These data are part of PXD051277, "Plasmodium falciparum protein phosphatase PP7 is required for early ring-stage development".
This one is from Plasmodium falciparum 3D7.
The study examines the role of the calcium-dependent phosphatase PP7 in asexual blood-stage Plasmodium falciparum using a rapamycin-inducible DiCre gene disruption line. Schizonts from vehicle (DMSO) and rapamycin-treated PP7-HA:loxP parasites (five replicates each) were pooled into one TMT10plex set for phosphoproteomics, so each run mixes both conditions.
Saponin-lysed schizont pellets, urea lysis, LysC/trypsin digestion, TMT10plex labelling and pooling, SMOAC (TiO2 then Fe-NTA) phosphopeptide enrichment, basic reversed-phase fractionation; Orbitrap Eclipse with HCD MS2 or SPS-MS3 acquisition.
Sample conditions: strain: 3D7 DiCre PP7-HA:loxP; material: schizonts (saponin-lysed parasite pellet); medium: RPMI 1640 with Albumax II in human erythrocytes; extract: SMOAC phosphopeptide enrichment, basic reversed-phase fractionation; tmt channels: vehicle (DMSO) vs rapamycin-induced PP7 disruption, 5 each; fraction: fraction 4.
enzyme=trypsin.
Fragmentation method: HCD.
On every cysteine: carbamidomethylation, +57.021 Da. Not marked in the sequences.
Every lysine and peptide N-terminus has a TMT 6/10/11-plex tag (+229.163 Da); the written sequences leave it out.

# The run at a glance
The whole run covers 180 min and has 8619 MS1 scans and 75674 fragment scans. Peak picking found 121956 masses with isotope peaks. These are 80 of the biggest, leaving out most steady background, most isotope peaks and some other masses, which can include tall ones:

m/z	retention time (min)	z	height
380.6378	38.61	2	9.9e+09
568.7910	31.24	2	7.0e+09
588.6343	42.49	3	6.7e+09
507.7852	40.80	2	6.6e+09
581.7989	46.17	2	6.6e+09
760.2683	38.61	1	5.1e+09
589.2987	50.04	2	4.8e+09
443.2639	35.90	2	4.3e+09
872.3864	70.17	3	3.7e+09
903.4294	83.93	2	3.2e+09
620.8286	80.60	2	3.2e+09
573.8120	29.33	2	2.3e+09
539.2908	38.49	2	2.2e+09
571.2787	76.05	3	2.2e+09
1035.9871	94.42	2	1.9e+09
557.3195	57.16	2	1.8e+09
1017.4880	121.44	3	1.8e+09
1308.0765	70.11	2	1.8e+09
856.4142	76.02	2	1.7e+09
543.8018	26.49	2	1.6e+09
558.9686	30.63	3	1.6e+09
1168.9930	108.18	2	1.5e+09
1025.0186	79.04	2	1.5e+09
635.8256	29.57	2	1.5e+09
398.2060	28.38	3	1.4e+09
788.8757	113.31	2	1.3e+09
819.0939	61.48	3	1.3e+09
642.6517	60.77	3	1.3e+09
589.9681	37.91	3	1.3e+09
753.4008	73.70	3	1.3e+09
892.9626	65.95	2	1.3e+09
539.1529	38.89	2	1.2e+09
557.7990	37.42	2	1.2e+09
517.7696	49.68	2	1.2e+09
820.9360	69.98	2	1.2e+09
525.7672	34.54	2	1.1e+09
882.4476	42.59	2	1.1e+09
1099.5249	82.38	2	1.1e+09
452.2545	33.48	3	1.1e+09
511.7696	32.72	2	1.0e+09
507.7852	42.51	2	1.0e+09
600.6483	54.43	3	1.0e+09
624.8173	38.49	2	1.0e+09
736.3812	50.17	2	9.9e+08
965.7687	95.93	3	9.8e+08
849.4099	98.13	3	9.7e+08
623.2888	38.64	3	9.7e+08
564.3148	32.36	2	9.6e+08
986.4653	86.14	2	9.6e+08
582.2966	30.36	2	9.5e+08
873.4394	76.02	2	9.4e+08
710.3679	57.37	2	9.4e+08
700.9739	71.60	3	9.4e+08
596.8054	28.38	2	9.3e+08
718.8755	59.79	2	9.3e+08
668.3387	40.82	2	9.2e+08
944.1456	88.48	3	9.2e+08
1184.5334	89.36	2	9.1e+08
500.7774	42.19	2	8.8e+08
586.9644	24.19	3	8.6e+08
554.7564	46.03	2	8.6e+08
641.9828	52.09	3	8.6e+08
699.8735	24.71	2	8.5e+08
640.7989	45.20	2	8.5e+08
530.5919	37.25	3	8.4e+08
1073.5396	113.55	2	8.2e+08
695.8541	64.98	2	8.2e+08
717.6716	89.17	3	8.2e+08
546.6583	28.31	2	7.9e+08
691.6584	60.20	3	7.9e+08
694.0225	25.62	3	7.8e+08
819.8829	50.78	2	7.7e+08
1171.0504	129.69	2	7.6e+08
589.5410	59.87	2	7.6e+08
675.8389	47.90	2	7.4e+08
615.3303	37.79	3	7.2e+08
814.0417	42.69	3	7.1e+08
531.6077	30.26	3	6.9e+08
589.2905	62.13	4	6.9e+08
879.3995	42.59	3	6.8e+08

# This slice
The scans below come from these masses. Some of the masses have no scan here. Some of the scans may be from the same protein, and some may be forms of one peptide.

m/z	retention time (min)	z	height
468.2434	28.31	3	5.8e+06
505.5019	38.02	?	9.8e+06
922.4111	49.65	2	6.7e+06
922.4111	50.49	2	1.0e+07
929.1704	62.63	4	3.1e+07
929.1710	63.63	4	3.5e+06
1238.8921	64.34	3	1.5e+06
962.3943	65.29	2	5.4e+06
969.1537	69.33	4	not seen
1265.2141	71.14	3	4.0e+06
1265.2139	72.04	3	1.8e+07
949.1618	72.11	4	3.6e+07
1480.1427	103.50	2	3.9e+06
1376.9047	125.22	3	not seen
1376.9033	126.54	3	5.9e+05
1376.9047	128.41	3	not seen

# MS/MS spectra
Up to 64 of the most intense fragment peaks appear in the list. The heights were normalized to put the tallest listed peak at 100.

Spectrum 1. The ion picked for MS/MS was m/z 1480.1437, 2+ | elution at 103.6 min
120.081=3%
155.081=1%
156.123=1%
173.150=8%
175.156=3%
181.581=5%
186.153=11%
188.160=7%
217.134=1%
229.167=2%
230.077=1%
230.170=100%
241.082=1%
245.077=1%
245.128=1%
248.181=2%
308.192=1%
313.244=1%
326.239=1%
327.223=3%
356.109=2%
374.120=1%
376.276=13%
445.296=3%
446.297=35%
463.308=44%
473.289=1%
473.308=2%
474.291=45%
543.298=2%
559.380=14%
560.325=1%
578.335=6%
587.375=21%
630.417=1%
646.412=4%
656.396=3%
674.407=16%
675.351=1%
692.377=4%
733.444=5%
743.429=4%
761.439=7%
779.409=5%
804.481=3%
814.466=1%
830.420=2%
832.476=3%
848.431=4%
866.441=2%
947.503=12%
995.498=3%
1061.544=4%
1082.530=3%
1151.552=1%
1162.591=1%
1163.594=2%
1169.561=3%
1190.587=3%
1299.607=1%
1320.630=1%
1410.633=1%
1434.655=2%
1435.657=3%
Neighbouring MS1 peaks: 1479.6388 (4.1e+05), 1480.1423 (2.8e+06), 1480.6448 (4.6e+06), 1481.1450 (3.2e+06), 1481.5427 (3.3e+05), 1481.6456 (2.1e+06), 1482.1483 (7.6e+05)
Peaks accounted for: whole tag (230.17); b_2 (474.29); y_2 (463.31); a_2 (446.30); b_3 (587.38); b_4 (674.41); a_3 (559.38); y_1 (376.28); b_7 (947.50); b_5 (761.44); y_3 (578.34); a_5 (733.44); y_5 (779.41); a_4 (646.41); y_4 (692.38); y_6-H2O (848.43); b_8 (1061.54); b_5-H2O (743.43); b_4-H2O (656.40); y_8-H3PO4 (1082.53); b_11+i (1435.66); y_9-H3PO4 (1169.56); b_6 (832.48); y_7-H2O (995.50); b_1 (327.22); y_2-H2O (445.30); a_6 (804.48); F immonium (120.08); b_9 (1190.59); b_11 (1434.66); internal EED-H2O (356.11); y_6 (866.44); a_9+i (1163.59); internal ED (245.08); y_4-NH3 (675.35); a_9 (1162.59); b_6-H2O (814.47); internal DN (230.08); y_3-H2O (560.33); internal EED (374.12)
Best hit: PFLSSADNEEDEESS(ph)FSSNDSK
Reliability: tentative
Alternative assignments: PFLSSADNEEDEESSFS(ph)SNDSK - speculative; PFLSSADNEEDEES(ph)SFSSNDSK - speculative
Positional isomers that this scan does not fully resolve.
From: Glideosome-associated protein 40, putative (PF3D7_0515700, Q8I3V1)

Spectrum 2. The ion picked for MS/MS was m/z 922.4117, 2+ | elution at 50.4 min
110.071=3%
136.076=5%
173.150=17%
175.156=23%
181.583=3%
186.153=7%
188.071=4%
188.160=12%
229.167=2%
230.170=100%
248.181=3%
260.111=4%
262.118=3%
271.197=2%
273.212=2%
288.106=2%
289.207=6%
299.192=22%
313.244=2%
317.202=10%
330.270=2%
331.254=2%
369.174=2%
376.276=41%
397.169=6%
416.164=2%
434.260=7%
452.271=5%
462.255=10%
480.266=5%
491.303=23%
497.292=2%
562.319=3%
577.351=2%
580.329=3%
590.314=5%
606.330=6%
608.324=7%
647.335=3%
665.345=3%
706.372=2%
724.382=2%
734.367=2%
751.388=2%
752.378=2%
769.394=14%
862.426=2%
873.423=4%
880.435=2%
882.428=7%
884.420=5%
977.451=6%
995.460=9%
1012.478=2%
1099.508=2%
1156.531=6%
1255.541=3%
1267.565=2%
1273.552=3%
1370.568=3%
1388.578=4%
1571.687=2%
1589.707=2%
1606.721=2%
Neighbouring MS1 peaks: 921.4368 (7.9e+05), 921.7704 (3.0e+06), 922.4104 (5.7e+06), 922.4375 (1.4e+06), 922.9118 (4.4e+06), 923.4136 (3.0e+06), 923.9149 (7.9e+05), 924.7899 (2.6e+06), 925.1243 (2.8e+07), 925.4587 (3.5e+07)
Peaks accounted for: whole tag (230.17); y_1 (376.28); y_2 (491.30); y_4 (769.39); b_2-H3PO4 (462.26); y_6-NH3 (995.46); y_3 (606.33); b_1 (397.17); b_7-H3PO4 (977.45); y_8 (1156.53); Y immonium (136.08); y_5 (884.42); b_3-H3PO4 (590.31); p-H3PO4²⁺ (873.42); b_10-H3PO4 (1370.57); b_4-H3PO4 (647.34); b_9-H3PO4 (1255.54); y_7 (1099.51); b_5-H3PO4 (734.37); a_1 (369.17); y_6 (1012.48); y_9-NH3 (1267.57); y_4-H2O (751.39); b_6-H3PO4 (862.43)
Best hit: S(ph)YQGSQDYDDK
Reliability: firm
From: Glideosome-associated protein 40, putative (PF3D7_0515700, Q8I3V1)

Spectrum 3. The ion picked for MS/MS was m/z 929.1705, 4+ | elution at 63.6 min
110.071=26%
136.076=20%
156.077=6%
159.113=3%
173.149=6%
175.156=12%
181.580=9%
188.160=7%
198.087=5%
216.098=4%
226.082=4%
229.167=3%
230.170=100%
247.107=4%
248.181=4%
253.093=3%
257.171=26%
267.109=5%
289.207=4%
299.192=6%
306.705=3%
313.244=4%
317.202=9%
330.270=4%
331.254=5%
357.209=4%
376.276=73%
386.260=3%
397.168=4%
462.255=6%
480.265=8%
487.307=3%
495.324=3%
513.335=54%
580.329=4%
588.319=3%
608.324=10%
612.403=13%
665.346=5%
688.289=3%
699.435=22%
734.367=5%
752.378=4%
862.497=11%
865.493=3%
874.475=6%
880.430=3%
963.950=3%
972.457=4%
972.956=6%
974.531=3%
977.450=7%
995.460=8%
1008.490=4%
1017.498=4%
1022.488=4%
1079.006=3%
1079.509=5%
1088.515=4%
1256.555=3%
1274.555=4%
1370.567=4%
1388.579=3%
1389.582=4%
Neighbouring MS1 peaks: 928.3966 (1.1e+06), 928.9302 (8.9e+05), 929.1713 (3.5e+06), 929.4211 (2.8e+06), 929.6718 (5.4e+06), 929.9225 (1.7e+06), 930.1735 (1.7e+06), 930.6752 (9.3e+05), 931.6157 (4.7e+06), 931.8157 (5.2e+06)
Peaks accounted for: whole tag (230.17); y_1 (376.28); y_2 (513.34); H immonium (110.07); y_2²⁺ (257.17); y_4 (699.44); Y immonium (136.08); y_3 (612.40); y_5 (862.50); b_3 (608.32); b_1 (317.20); b_2 (480.27); b_7 (995.46); b_7-H2O (977.45); b_2-H2O (462.26); b_13-H3PO4²⁺+i (972.96); b_5-H2O (734.37); b_15-H3PO4²⁺+i (1079.51); b_4 (665.35); internal SQ-H2O (198.09); a_1 (289.21); b_5 (752.38); internal SQ (216.10); b_10-H2O (1370.57); b_13-H3PO4²⁺ (972.46); b_10+i (1389.58); a_3 (580.33); y_2-H2O (495.32); b_6 (880.43); b_15-H3PO4²⁺ (1079.01); internal KE (487.31); b_10 (1388.58); internal DDK (588.32); y_3²⁺ (306.71)
Best hit: SYQGSQDYDDKES(ph)VNSSS(ph)QQYSVHK
Reliability: speculative
Alternative assignments: SYQGSQDYDDKES(ph)VNS(ph)SSQQYSVHK - speculative; SYQGSQDYDDKES(ph)VNSS(ph)SQQYSVHK - speculative
Positional isomers that this scan does not fully resolve.
From: Glideosome-associated protein 40, putative (PF3D7_0515700, Q8I3V1)

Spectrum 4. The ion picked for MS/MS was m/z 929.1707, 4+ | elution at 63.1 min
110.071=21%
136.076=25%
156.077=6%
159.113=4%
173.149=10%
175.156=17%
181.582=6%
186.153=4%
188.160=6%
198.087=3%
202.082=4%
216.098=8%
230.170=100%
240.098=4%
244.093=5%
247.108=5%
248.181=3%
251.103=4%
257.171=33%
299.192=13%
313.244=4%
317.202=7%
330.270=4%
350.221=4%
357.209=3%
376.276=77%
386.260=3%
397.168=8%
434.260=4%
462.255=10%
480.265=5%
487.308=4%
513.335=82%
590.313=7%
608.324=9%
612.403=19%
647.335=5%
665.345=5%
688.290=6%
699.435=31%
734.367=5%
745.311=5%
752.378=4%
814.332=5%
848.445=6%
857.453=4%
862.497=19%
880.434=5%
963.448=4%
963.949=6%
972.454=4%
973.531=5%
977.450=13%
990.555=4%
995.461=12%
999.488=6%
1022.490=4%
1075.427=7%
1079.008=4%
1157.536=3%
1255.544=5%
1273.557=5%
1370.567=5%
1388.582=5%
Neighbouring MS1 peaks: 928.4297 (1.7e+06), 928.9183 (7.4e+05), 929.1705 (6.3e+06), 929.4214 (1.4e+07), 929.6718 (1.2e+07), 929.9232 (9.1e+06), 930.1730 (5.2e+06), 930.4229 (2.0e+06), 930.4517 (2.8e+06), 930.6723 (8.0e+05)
Peaks accounted for: whole tag (230.17); y_2 (513.34); y_1 (376.28); y_2²⁺ (257.17); y_4 (699.44); Y immonium (136.08); H immonium (110.07); y_5 (862.50); y_3 (612.40); b_7-H3PO4 (977.45); b_2-H3PO4 (462.26); internal SQ (216.10); b_1 (397.17); b_3-H3PO4 (590.31); b_7 (1075.43); b_3 (688.29); b_5-H3PO4 (734.37); y_6-NH3 (973.53); b_10-H3PO4 (1370.57); b_5-H2O (814.33); b_9-H3PO4 (1255.54); b_4-H3PO4 (647.34); b_4 (745.31); internal QD (244.09); b_13-H3PO4²⁺ (972.45); y_6 (990.56); internal YS (251.10); internal KE (487.31); y_4²⁺ (350.22); b_15-H3PO4²⁺ (1079.01); internal SQ-H2O (198.09)
Best hit: S(ph)YQGSQDYDDKESVNS(ph)SSQQYSVHK
Reliability: speculative
Alternative assignments: S(ph)YQGSQDYDDKESVNSS(ph)SQQYSVHK - speculative; S(ph)YQGSQDYDDKESVNSSS(ph)QQYSVHK - speculative; SYQGSQDYDDKES(ph)VNS(ph)SSQQYSVHK - speculative
Positional isomers that this scan does not fully resolve.
From: Glideosome-associated protein 40, putative (PF3D7_0515700, Q8I3V1), if the peptide is right

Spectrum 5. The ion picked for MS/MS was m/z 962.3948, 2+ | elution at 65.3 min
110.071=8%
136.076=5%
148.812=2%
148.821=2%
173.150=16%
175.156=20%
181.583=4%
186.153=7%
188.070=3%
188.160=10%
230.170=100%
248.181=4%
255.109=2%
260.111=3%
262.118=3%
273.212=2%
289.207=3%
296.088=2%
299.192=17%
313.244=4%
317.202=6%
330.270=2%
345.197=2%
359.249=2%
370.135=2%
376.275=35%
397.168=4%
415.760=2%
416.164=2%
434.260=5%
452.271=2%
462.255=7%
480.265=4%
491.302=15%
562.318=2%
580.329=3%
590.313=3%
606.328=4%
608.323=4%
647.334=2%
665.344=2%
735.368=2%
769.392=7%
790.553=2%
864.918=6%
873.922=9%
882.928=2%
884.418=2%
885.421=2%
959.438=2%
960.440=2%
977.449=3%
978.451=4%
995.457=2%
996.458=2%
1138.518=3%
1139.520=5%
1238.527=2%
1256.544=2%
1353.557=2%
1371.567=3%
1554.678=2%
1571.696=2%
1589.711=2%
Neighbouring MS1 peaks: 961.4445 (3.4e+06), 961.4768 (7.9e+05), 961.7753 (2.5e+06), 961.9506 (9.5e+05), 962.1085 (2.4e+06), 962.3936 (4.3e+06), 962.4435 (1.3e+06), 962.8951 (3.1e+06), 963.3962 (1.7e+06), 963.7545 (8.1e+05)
Against scan 2, the neutral mass is about 79.97 Da heavier. The peaks in common include that scan's b_1, y_1, y_2, y_3, y_4 and y_5.
Peaks accounted for: whole tag (230.17); y_1 (376.28); y_2 (491.30); b_2-H3PO4 (462.26); y_4 (769.39); Y immonium (136.08); y_3 (606.33); b_1 (397.17); y_8-H3PO4 (1138.52); b_3-H3PO4 (590.31); y_5+i (885.42); b_4-H3PO4 (647.33); y_5 (884.42); y_6-NH3+i (996.46); y_6-NH3 (995.46); y_1-NH3 (359.25)
Best hit: S(ph)YQGS(ph)QDYDDK
Reliability: good
From: Glideosome-associated protein 40, putative (PF3D7_0515700, Q8I3V1)

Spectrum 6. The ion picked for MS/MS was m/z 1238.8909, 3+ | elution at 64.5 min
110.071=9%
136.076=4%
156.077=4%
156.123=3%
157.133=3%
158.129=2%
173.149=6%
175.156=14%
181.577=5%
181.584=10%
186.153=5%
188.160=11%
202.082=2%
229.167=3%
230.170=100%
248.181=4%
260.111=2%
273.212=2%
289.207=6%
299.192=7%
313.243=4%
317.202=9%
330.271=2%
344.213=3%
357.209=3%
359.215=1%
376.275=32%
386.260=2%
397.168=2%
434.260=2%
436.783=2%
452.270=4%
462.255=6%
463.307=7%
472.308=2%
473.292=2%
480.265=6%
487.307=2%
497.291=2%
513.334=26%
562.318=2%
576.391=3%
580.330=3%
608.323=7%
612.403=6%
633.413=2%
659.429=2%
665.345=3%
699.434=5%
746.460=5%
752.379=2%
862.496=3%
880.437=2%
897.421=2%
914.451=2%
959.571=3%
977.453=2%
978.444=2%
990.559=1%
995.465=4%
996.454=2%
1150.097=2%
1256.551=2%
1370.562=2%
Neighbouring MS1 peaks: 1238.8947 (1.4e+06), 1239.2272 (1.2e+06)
Peaks accounted for: whole tag (230.17); y_1 (376.28); y_2 (513.33); H immonium (110.07); b_1 (317.20); b_3 (608.32); y_3 (612.40); b_2 (480.27); b_2-H2O (462.26); a_1 (289.21); y_4 (699.43); Y immonium (136.08); a_2 (452.27); b_7 (995.47); a_3 (580.33); y_5 (862.50); b_4 (665.35); b_5 (752.38); b_7-H2O (977.45); b_10-H2O (1370.56); b_6 (880.44); b_7-NH3 (978.44); y_6 (990.56)
Best hit: SYQGSQDYDDKES(ph)VNSSS(ph)QQYSVHK with an M+1 precursor
Reliability: speculative
Alternative assignments: SYQGSQDYDDKESVNSS(ph)S(ph)QQYSVHK with an M+1 precursor - speculative; SYQGSQDYDDKESVNS(ph)SS(ph)QQYSVHK with an M+1 precursor - speculative; SYQGSQDYDDKESVNS(ph)S(ph)SQQYSVHK with an M+1 precursor - speculative
Positional isomers that this scan does not fully resolve.
From: Glideosome-associated protein 40, putative (PF3D7_0515700, Q8I3V1), if the peptide is right

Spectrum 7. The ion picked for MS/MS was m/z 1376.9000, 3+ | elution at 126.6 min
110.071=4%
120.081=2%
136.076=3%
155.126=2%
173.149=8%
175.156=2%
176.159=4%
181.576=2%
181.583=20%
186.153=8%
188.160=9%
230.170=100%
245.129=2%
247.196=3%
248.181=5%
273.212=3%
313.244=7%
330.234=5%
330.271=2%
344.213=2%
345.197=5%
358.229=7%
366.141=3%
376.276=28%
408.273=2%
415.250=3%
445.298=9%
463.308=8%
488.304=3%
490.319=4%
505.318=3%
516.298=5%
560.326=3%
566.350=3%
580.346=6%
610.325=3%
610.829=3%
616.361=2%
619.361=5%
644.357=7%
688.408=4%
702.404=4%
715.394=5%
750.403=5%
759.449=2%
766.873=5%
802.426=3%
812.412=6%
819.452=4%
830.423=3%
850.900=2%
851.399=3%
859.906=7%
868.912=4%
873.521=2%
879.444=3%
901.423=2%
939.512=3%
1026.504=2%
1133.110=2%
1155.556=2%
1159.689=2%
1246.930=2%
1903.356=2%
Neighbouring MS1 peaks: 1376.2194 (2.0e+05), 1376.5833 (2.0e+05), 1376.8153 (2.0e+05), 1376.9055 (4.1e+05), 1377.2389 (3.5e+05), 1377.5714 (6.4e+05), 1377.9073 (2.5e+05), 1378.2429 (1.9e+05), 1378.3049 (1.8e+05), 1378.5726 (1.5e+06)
Peaks accounted for: none made
Best hit: no peptide assigned

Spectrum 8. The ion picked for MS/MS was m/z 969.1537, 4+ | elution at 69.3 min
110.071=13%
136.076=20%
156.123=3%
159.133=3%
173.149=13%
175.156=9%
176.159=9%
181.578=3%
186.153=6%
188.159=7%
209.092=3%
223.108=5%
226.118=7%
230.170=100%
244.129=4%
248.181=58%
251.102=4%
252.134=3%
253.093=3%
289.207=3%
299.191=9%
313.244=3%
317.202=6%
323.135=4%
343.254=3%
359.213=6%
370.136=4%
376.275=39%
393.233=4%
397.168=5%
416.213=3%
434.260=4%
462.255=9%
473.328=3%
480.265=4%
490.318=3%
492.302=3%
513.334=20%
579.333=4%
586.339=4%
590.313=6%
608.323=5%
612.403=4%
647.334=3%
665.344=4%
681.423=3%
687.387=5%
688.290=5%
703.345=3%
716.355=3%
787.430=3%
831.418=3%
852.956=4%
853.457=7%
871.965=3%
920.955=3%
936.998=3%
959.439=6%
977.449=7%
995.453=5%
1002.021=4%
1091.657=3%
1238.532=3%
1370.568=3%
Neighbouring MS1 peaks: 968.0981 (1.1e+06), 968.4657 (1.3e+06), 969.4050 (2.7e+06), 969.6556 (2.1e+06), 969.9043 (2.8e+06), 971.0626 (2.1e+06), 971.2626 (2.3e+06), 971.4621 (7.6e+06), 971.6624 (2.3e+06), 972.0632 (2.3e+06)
Peaks accounted for: whole tag (230.17); y_1 (376.28); y_2 (513.33); Y immonium (136.08); H immonium (110.07); b_2-H2O (462.26); b_7-H3PO4 (977.45); b_3-H2O (590.31); b_1 (317.20); b_3 (608.32); y_3 (612.40); b_4 (665.34); b_2 (480.27); b_4-H2O (647.33); a_1 (289.21); b_10-H3PO4 (1370.57); y_4-H2O (681.42)
Best hit: SYQGS(ph)QDYDDKES(ph)VNS(ph)SS(ph)QQYSVHK
Reliability: speculative
Alternative assignments: SYQGS(ph)QDYDDKES(ph)VNS(ph)S(ph)SQQYSVHK - speculative; SYQGS(ph)QDYDDKES(ph)VNSS(ph)S(ph)QQYSVHK - speculative; SYQGS(ph)QDYDDKESVNS(ph)S(ph)S(ph)QQYSVHK - speculative
Positional isomers that this scan does not fully resolve.
From: Glideosome-associated protein 40, putative (PF3D7_0515700, Q8I3V1), if the peptide is right

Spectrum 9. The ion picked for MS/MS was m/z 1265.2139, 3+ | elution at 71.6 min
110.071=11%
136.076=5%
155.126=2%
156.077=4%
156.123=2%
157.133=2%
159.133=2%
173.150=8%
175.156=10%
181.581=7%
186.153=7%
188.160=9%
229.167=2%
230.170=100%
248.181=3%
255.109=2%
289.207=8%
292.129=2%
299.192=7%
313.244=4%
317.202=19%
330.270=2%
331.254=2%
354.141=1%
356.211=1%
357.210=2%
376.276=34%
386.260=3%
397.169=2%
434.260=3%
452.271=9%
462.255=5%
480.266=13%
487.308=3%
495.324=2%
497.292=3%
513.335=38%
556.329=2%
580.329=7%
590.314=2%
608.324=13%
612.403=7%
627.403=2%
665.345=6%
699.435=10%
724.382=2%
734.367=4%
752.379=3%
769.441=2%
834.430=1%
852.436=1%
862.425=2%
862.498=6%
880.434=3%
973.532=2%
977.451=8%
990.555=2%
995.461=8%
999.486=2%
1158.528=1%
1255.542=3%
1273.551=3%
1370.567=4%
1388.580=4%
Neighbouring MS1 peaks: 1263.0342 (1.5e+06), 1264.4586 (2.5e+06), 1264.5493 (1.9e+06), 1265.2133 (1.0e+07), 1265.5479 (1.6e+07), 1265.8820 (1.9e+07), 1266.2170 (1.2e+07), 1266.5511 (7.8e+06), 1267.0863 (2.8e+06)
Peaks accounted for: whole tag (230.17); y_2 (513.34); y_1 (376.28); b_1 (317.20); b_3 (608.32); b_2 (480.27); H immonium (110.07); y_4 (699.44); a_2 (452.27); b_7-H2O (977.45); a_1 (289.21); b_7 (995.46); y_3 (612.40); a_3 (580.33); b_4 (665.35); y_5 (862.50); Y immonium (136.08); b_2-H2O (462.26); b_5-H2O (734.37); b_10 (1388.58); b_10-H2O (1370.57); b_9-H2O (1255.54); b_6 (880.43); b_5 (752.38); b_9 (1273.55); internal KE (487.31); a_5 (724.38); b_3-H2O (590.31); b_6-H2O (862.43); internal YQ (292.13); y_2-H2O (495.32); y_6 (990.56); y_6-NH3 (973.53); a_6 (852.44); b_8 (1158.53)
Best hit: SYQGSQDYDDKES(ph)VNS(ph)S(ph)SQQYSVHK
Reliability: speculative
Alternative assignments: SYQGSQDYDDKESVNS(ph)S(ph)S(ph)QQYSVHK - speculative; SYQGSQDYDDKES(ph)VNSS(ph)S(ph)QQYSVHK - speculative; SYQGSQDYDDKES(ph)VNS(ph)SS(ph)QQYSVHK - speculative
Positional isomers that this scan does not fully resolve.
From: Glideosome-associated protein 40, putative (PF3D7_0515700, Q8I3V1)

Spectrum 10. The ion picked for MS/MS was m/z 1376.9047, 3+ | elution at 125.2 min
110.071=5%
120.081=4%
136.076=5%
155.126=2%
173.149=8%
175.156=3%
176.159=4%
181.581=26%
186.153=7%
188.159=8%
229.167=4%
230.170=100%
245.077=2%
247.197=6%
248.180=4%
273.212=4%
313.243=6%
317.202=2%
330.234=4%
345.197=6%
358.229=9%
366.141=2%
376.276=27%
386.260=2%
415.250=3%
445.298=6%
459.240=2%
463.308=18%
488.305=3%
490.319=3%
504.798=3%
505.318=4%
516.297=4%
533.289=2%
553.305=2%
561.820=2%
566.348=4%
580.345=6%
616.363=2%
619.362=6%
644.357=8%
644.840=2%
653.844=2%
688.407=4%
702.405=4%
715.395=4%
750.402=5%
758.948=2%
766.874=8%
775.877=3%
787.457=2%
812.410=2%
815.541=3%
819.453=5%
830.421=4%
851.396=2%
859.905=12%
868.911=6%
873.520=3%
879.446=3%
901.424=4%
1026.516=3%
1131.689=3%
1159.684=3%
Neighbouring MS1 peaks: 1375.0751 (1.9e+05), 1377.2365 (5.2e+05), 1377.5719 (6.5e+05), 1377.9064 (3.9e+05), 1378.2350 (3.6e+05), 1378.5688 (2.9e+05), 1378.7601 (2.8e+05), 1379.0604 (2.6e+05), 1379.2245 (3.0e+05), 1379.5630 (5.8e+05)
Peaks accounted for: whole tag (230.17); y_1 (376.28); y_2 (463.31); b_1 (358.23); b_4 (644.36); y_2-H2O (445.30); b_7²⁺ (580.35); b_5 (715.40); F immonium (120.08); a_1 (330.23); b_3 (516.30); b_9²⁺ (702.41); b_2 (415.25); b_7 (1159.68); a_7 (1131.69); a_3 (488.31); a_4 (616.36); b_10²⁺ (758.95)
Best hit: QGTQASKPFLSSADNEEDEES(ph)S(ph)FS(ph)S(ph)NDSK
Reliability: speculative
Alternative assignments: QGTQASKPFLSS(ph)ADNEEDEES(ph)S(ph)FSS(ph)NDSK - speculative; QGTQASKPFLSS(ph)ADNEEDEES(ph)S(ph)FS(ph)SNDSK - speculative; QGTQASKPFLS(ph)SADNEEDEES(ph)S(ph)FSS(ph)NDSK - speculative
Positional isomers that this scan does not fully resolve.
From: Glideosome-associated protein 40, putative (PF3D7_0515700, Q8I3V1), if the peptide is right

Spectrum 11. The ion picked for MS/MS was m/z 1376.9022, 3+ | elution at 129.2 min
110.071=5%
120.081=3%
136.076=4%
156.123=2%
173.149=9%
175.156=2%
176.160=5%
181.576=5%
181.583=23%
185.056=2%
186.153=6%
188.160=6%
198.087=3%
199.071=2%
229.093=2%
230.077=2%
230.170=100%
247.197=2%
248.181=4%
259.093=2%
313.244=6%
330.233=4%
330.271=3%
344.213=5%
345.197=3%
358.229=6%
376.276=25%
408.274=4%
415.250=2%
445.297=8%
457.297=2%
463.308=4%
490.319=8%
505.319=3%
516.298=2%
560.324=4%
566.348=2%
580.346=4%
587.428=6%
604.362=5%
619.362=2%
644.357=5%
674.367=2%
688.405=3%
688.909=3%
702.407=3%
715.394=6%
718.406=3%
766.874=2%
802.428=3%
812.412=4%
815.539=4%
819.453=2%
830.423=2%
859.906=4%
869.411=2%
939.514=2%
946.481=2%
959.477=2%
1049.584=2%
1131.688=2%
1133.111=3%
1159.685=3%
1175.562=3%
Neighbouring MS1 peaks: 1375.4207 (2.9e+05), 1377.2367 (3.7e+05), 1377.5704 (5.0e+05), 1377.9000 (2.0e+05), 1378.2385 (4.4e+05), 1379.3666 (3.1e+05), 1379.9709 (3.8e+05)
Peaks accounted for: none made
Best hit: unassigned

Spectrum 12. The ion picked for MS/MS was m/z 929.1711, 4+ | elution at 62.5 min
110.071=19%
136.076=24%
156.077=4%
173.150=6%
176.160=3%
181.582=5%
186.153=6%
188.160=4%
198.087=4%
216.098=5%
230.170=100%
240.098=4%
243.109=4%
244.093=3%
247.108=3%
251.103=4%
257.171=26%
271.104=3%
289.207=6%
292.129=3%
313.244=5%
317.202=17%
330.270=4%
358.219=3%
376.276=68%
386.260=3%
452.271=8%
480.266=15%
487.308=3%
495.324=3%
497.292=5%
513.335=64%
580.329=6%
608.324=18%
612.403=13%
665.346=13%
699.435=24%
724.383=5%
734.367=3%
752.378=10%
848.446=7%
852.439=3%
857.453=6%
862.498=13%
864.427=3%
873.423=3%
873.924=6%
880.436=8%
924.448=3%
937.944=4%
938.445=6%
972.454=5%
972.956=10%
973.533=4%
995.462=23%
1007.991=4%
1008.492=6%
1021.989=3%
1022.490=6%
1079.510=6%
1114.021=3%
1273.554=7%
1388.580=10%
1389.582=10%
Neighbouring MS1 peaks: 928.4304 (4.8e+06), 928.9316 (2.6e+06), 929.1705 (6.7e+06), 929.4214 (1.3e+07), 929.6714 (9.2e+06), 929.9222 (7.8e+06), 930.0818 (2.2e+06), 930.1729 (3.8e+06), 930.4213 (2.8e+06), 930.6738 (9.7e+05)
Peaks accounted for: whole tag (230.17); y_1 (376.28); y_2 (513.34); y_2²⁺ (257.17); Y immonium (136.08); y_4 (699.44); b_7 (995.46); H immonium (110.07); b_3 (608.32); b_1 (317.20); b_2 (480.27); y_3 (612.40); b_4 (665.35); y_5 (862.50); b_13-H3PO4²⁺+i (972.96); b_10+i (1389.58); b_10 (1388.58); b_5 (752.38); b_6 (880.44); a_2 (452.27); b_9 (1273.55); a_1 (289.21); b_12²⁺+i (938.45); b_14-H3PO4²⁺+i (1022.49); b_11²⁺+i (873.92); a_3 (580.33); internal SQ (216.10); a_5 (724.38); b_13-H3PO4²⁺ (972.45); y_6-NH3 (973.53); internal SQ-H2O (198.09); internal YS (251.10); b_12²⁺ (937.94); b_11²⁺ (873.42); b_5-H2O (734.37); y_2-H2O (495.32); internal QD (244.09); b_14-H3PO4²⁺ (1021.99); a_6 (852.44); internal YQ (292.13); internal KE (487.31)
Best hit: SYQGSQDYDDKES(ph)VNSS(ph)SQQYSVHK
Reliability: speculative
Alternative assignments: SYQGSQDYDDKES(ph)VNS(ph)SSQQYSVHK - speculative; SYQGSQDYDDKES(ph)VNSSS(ph)QQYSVHK - speculative
Positional isomers that this scan does not fully resolve.
From: Glideosome-associated protein 40, putative (PF3D7_0515700, Q8I3V1)

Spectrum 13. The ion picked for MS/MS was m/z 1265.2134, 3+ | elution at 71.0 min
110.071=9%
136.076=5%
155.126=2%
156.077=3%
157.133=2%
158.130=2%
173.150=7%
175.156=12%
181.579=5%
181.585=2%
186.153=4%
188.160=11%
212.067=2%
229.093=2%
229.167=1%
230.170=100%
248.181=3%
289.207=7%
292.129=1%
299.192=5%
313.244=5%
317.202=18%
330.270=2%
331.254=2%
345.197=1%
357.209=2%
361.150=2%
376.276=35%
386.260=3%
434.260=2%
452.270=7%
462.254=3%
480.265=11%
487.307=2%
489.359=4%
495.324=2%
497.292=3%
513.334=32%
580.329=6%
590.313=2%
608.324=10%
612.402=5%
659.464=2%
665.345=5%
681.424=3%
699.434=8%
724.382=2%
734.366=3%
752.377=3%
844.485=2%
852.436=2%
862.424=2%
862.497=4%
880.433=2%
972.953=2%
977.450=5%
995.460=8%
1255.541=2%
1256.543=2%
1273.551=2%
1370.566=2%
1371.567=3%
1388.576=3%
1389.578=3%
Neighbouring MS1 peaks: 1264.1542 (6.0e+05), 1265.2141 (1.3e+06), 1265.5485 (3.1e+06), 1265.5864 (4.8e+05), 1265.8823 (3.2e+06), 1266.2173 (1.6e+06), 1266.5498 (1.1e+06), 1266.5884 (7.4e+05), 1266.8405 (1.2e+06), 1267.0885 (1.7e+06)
Peaks accounted for: whole tag (230.17); y_1 (376.28); y_2 (513.33); b_1 (317.20); b_2 (480.27); b_3 (608.32); H immonium (110.07); b_7 (995.46); y_4 (699.43); a_2 (452.27); a_1 (289.21); a_3 (580.33); b_4 (665.35); y_3 (612.40); b_7-H2O (977.45); Y immonium (136.08); y_5 (862.50); b_5 (752.38); b_10-H2O+i (1371.57); b_2-H2O (462.25); b_5-H2O (734.37); b_10+i (1389.58); b_10 (1388.58); y_4-H2O (681.42); b_9-H2O+i (1256.54); b_9 (1273.55); b_10-H2O (1370.57); internal KE (487.31); a_5 (724.38); b_6-H2O (862.42); b_9-H2O (1255.54); y_5-H2O (844.49); y_2-H2O (495.32); a_6 (852.44); b_3-H2O (590.31); b_6 (880.43); internal YQ (292.13)
Best hit: SYQGSQDYDDKES(ph)VNSS(ph)S(ph)QQYSVHK
Reliability: speculative
Alternative assignments: SYQGSQDYDDKESVNS(ph)S(ph)S(ph)QQYSVHK - speculative; SYQGSQDYDDKES(ph)VNS(ph)SS(ph)QQYSVHK - speculative; SYQGSQDYDDKES(ph)VNS(ph)S(ph)SQQYSVHK - speculative
Positional isomers that this scan does not fully resolve.
From: Glideosome-associated protein 40, putative (PF3D7_0515700, Q8I3V1)

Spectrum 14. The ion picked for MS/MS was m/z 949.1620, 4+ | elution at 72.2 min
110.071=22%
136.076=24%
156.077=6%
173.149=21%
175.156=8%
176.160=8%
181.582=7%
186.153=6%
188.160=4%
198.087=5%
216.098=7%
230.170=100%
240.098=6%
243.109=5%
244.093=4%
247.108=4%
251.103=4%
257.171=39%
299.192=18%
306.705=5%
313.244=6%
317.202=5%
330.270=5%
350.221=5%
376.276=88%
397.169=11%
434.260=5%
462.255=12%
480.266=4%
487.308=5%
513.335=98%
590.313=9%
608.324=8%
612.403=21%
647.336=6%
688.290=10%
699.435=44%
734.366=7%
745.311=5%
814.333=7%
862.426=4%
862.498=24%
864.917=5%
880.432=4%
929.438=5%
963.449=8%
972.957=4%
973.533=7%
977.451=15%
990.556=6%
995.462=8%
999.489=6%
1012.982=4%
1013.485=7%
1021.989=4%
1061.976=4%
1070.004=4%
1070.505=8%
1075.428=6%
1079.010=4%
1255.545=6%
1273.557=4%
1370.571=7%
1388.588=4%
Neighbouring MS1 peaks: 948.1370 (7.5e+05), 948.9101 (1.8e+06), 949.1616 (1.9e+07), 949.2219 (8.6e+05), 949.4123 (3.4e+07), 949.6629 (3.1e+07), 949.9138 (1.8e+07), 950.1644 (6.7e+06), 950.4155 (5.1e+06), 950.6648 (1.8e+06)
Peaks accounted for: whole tag (230.17); y_2 (513.34); y_1 (376.28); y_4 (699.44); y_2²⁺ (257.17); y_5 (862.50); Y immonium (136.08); H immonium (110.07); y_3 (612.40); b_7-H3PO4 (977.45); b_2-H3PO4 (462.26); b_1 (397.17); b_3 (688.29); b_3-H3PO4 (590.31); y_6-NH3 (973.53); b_10-H3PO4 (1370.57); internal SQ (216.10); b_5-H2O (814.33); b_5-H3PO4 (734.37); y_6 (990.56); b_9-H3PO4 (1255.55); b_7 (1075.43); b_4-H3PO4 (647.34); y_4²⁺ (350.22); b_4 (745.31); internal KE (487.31); internal SQ-H2O (198.09); y_3²⁺ (306.71); internal QD (244.09); b_6-H3PO4 (862.43); b_15-H3PO4²⁺ (1079.01); b_14-H2O²⁺ (1061.98); b_14-H3PO4²⁺ (1021.99); internal YS (251.10)
Best hit: S(ph)YQGSQDYDDKESVNSS(ph)S(ph)QQYSVHK
Reliability: speculative
Alternative assignments: S(ph)YQGSQDYDDKESVNS(ph)S(ph)SQQYSVHK - speculative; S(ph)YQGSQDYDDKESVNS(ph)SS(ph)QQYSVHK - speculative; S(ph)YQGSQDYDDKES(ph)VNSS(ph)SQQYSVHK - speculative
Positional isomers that this scan does not fully resolve.
From: Glideosome-associated protein 40, putative (PF3D7_0515700, Q8I3V1), if the peptide is right

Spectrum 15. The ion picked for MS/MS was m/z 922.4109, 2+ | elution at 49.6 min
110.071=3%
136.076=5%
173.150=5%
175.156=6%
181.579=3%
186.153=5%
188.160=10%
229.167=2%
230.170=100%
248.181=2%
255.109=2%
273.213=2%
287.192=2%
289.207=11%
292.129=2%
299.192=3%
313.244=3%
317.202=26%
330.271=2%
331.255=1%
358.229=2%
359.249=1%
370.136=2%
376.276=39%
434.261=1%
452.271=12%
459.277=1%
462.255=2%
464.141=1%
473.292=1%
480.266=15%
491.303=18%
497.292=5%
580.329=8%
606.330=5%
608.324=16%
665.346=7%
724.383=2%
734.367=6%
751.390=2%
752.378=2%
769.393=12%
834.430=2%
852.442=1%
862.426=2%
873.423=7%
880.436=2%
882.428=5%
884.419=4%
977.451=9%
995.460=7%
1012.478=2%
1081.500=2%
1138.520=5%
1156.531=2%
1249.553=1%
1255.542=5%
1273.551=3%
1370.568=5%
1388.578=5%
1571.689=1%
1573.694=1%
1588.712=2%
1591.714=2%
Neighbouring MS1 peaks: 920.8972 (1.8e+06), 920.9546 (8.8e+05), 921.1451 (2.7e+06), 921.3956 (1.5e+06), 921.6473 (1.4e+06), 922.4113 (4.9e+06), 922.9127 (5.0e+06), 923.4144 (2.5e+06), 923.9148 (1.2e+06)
Same precursor as scan 2. A modification may sit on another residue here, which would move the fragments between the two sites. The peaks in common include that scan's y_1, y_2, y_3, y_4, y_5 and y_6.
Peaks accounted for: whole tag (230.17); y_1 (376.28); b_1 (317.20); y_2 (491.30); b_3 (608.32); b_2 (480.27); a_2 (452.27); y_4 (769.39); a_1 (289.21); b_7-H3PO4 (977.45); a_3 (580.33); y_6-NH3 (995.46); p-H3PO4²⁺ (873.42); b_4 (665.35); b_5-H3PO4 (734.37); Y immonium (136.08); y_3 (606.33); y_8-H3PO4 (1138.52); b_10-H3PO4 (1370.57); b_9-H3PO4 (1255.54); y_5 (884.42); b_6-H3PO4 (862.43); b_2-H2O (462.26); y_7-H3PO4 (1081.50); internal YQ (292.13); y_6 (1012.48); y_1-NH3 (359.25); y_2-H2O (473.29)
Best hit: SYQGS(ph)QDYDDK
Reliability: firm
From: Glideosome-associated protein 40, putative (PF3D7_0515700, Q8I3V1)

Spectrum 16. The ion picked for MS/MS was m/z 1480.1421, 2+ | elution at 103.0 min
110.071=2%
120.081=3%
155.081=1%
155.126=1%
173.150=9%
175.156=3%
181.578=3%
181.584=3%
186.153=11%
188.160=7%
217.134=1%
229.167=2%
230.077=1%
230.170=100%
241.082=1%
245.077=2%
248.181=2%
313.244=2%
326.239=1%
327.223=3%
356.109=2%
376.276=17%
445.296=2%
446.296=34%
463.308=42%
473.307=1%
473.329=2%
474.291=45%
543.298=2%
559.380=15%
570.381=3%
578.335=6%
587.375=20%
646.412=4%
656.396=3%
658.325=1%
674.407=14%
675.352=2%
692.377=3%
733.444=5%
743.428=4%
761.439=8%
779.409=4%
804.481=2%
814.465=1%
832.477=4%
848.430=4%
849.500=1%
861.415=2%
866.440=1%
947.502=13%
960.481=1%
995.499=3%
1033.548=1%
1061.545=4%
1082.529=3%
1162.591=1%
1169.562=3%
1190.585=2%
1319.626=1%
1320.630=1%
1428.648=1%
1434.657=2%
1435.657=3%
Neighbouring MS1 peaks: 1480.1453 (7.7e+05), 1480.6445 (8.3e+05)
Peaks accounted for: whole tag (230.17); b_2 (474.29); y_2 (463.31); a_2 (446.30); b_3 (587.38); y_1 (376.28); a_3 (559.38); b_4 (674.41); b_7 (947.50); b_5 (761.44); y_3 (578.34); a_5 (733.44); y_5 (779.41); y_6-H2O (848.43); a_4 (646.41); b_6 (832.48); b_5-H2O (743.43); b_8 (1061.55); y_7-H2O (995.50); b_1 (327.22); y_9-H3PO4 (1169.56); y_8-H3PO4 (1082.53); b_4-H2O (656.40); F immonium (120.08); b_11+i (1435.66); y_4 (692.38); a_6 (804.48); b_11 (1434.66); y_2-H2O (445.30); b_9 (1190.59); y_4-NH3 (675.35); internal ED (245.08); a_9 (1162.59); b_10+i (1320.63); y_6 (866.44); b_10 (1319.63); internal DN (230.08); a_8 (1033.55); b_6-H2O (814.47)
Best hit: PFLSSADNEEDEESS(ph)FSSNDSK
Reliability: tentative
Alternative assignments: PFLSSADNEEDEESSFS(ph)SNDSK - speculative; PFLSSADNEEDEES(ph)SFSSNDSK - speculative
Positional isomers that this scan does not fully resolve.
From: Glideosome-associated protein 40, putative (PF3D7_0515700, Q8I3V1)

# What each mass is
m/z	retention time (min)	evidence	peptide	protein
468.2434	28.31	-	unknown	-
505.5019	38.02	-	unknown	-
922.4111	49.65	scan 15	SYQGS(ph)QDYDDK	Glideosome-associated protein 40, putative (Q8I3V1)
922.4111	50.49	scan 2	S(ph)YQGSQDYDDK	Glideosome-associated protein 40, putative (Q8I3V1)
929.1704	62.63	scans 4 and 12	SYQGSQDYDDKES(ph)VNSS(ph)SQQYSVHK (site uncertain)	Glideosome-associated protein 40, putative (Q8I3V1)
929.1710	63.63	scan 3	SYQGSQDYDDKES(ph)VNSSS(ph)QQYSVHK (site uncertain)	Glideosome-associated protein 40, putative (Q8I3V1)
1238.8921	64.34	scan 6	SYQGSQDYDDKES(ph)VNSSS(ph)QQYSVHK with an M+1 precursor (only a guess)	Glideosome-associated protein 40, putative (Q8I3V1), if the peptide is right
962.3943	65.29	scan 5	S(ph)YQGS(ph)QDYDDK	Glideosome-associated protein 40, putative (Q8I3V1)
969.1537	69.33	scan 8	SYQGS(ph)QDYDDKES(ph)VNS(ph)SS(ph)QQYSVHK (only a guess)	Glideosome-associated protein 40, putative (Q8I3V1), if the peptide is right
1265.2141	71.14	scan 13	SYQGSQDYDDKES(ph)VNSS(ph)S(ph)QQYSVHK (site uncertain)	Glideosome-associated protein 40, putative (Q8I3V1)
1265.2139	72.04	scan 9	SYQGSQDYDDKES(ph)VNS(ph)S(ph)SQQYSVHK (site uncertain)	Glideosome-associated protein 40, putative (Q8I3V1)
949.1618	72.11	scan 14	S(ph)YQGSQDYDDKESVNSS(ph)S(ph)QQYSVHK (only a guess)	Glideosome-associated protein 40, putative (Q8I3V1), if the peptide is right
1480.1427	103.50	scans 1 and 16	PFLSSADNEEDEESS(ph)FSSNDSK (site uncertain)	Glideosome-associated protein 40, putative (Q8I3V1)
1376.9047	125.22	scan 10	QGTQASKPFLSSADNEEDEES(ph)S(ph)FS(ph)S(ph)NDSK (only a guess)	Glideosome-associated protein 40, putative (Q8I3V1), if the peptide is right
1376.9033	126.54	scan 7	unknown	-
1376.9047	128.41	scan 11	unknown	-

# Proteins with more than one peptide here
- Scans 1, 2, 3, 5, 9, 12, 13, 15 and 16: 3 peptides of Glideosome-associated protein 40, putative (PF3D7_0515700, Q8I3V1). These scans cover residues 356-402 of its 456 residues. Scans 4, 6, 8, 10 and 14 may belong here too.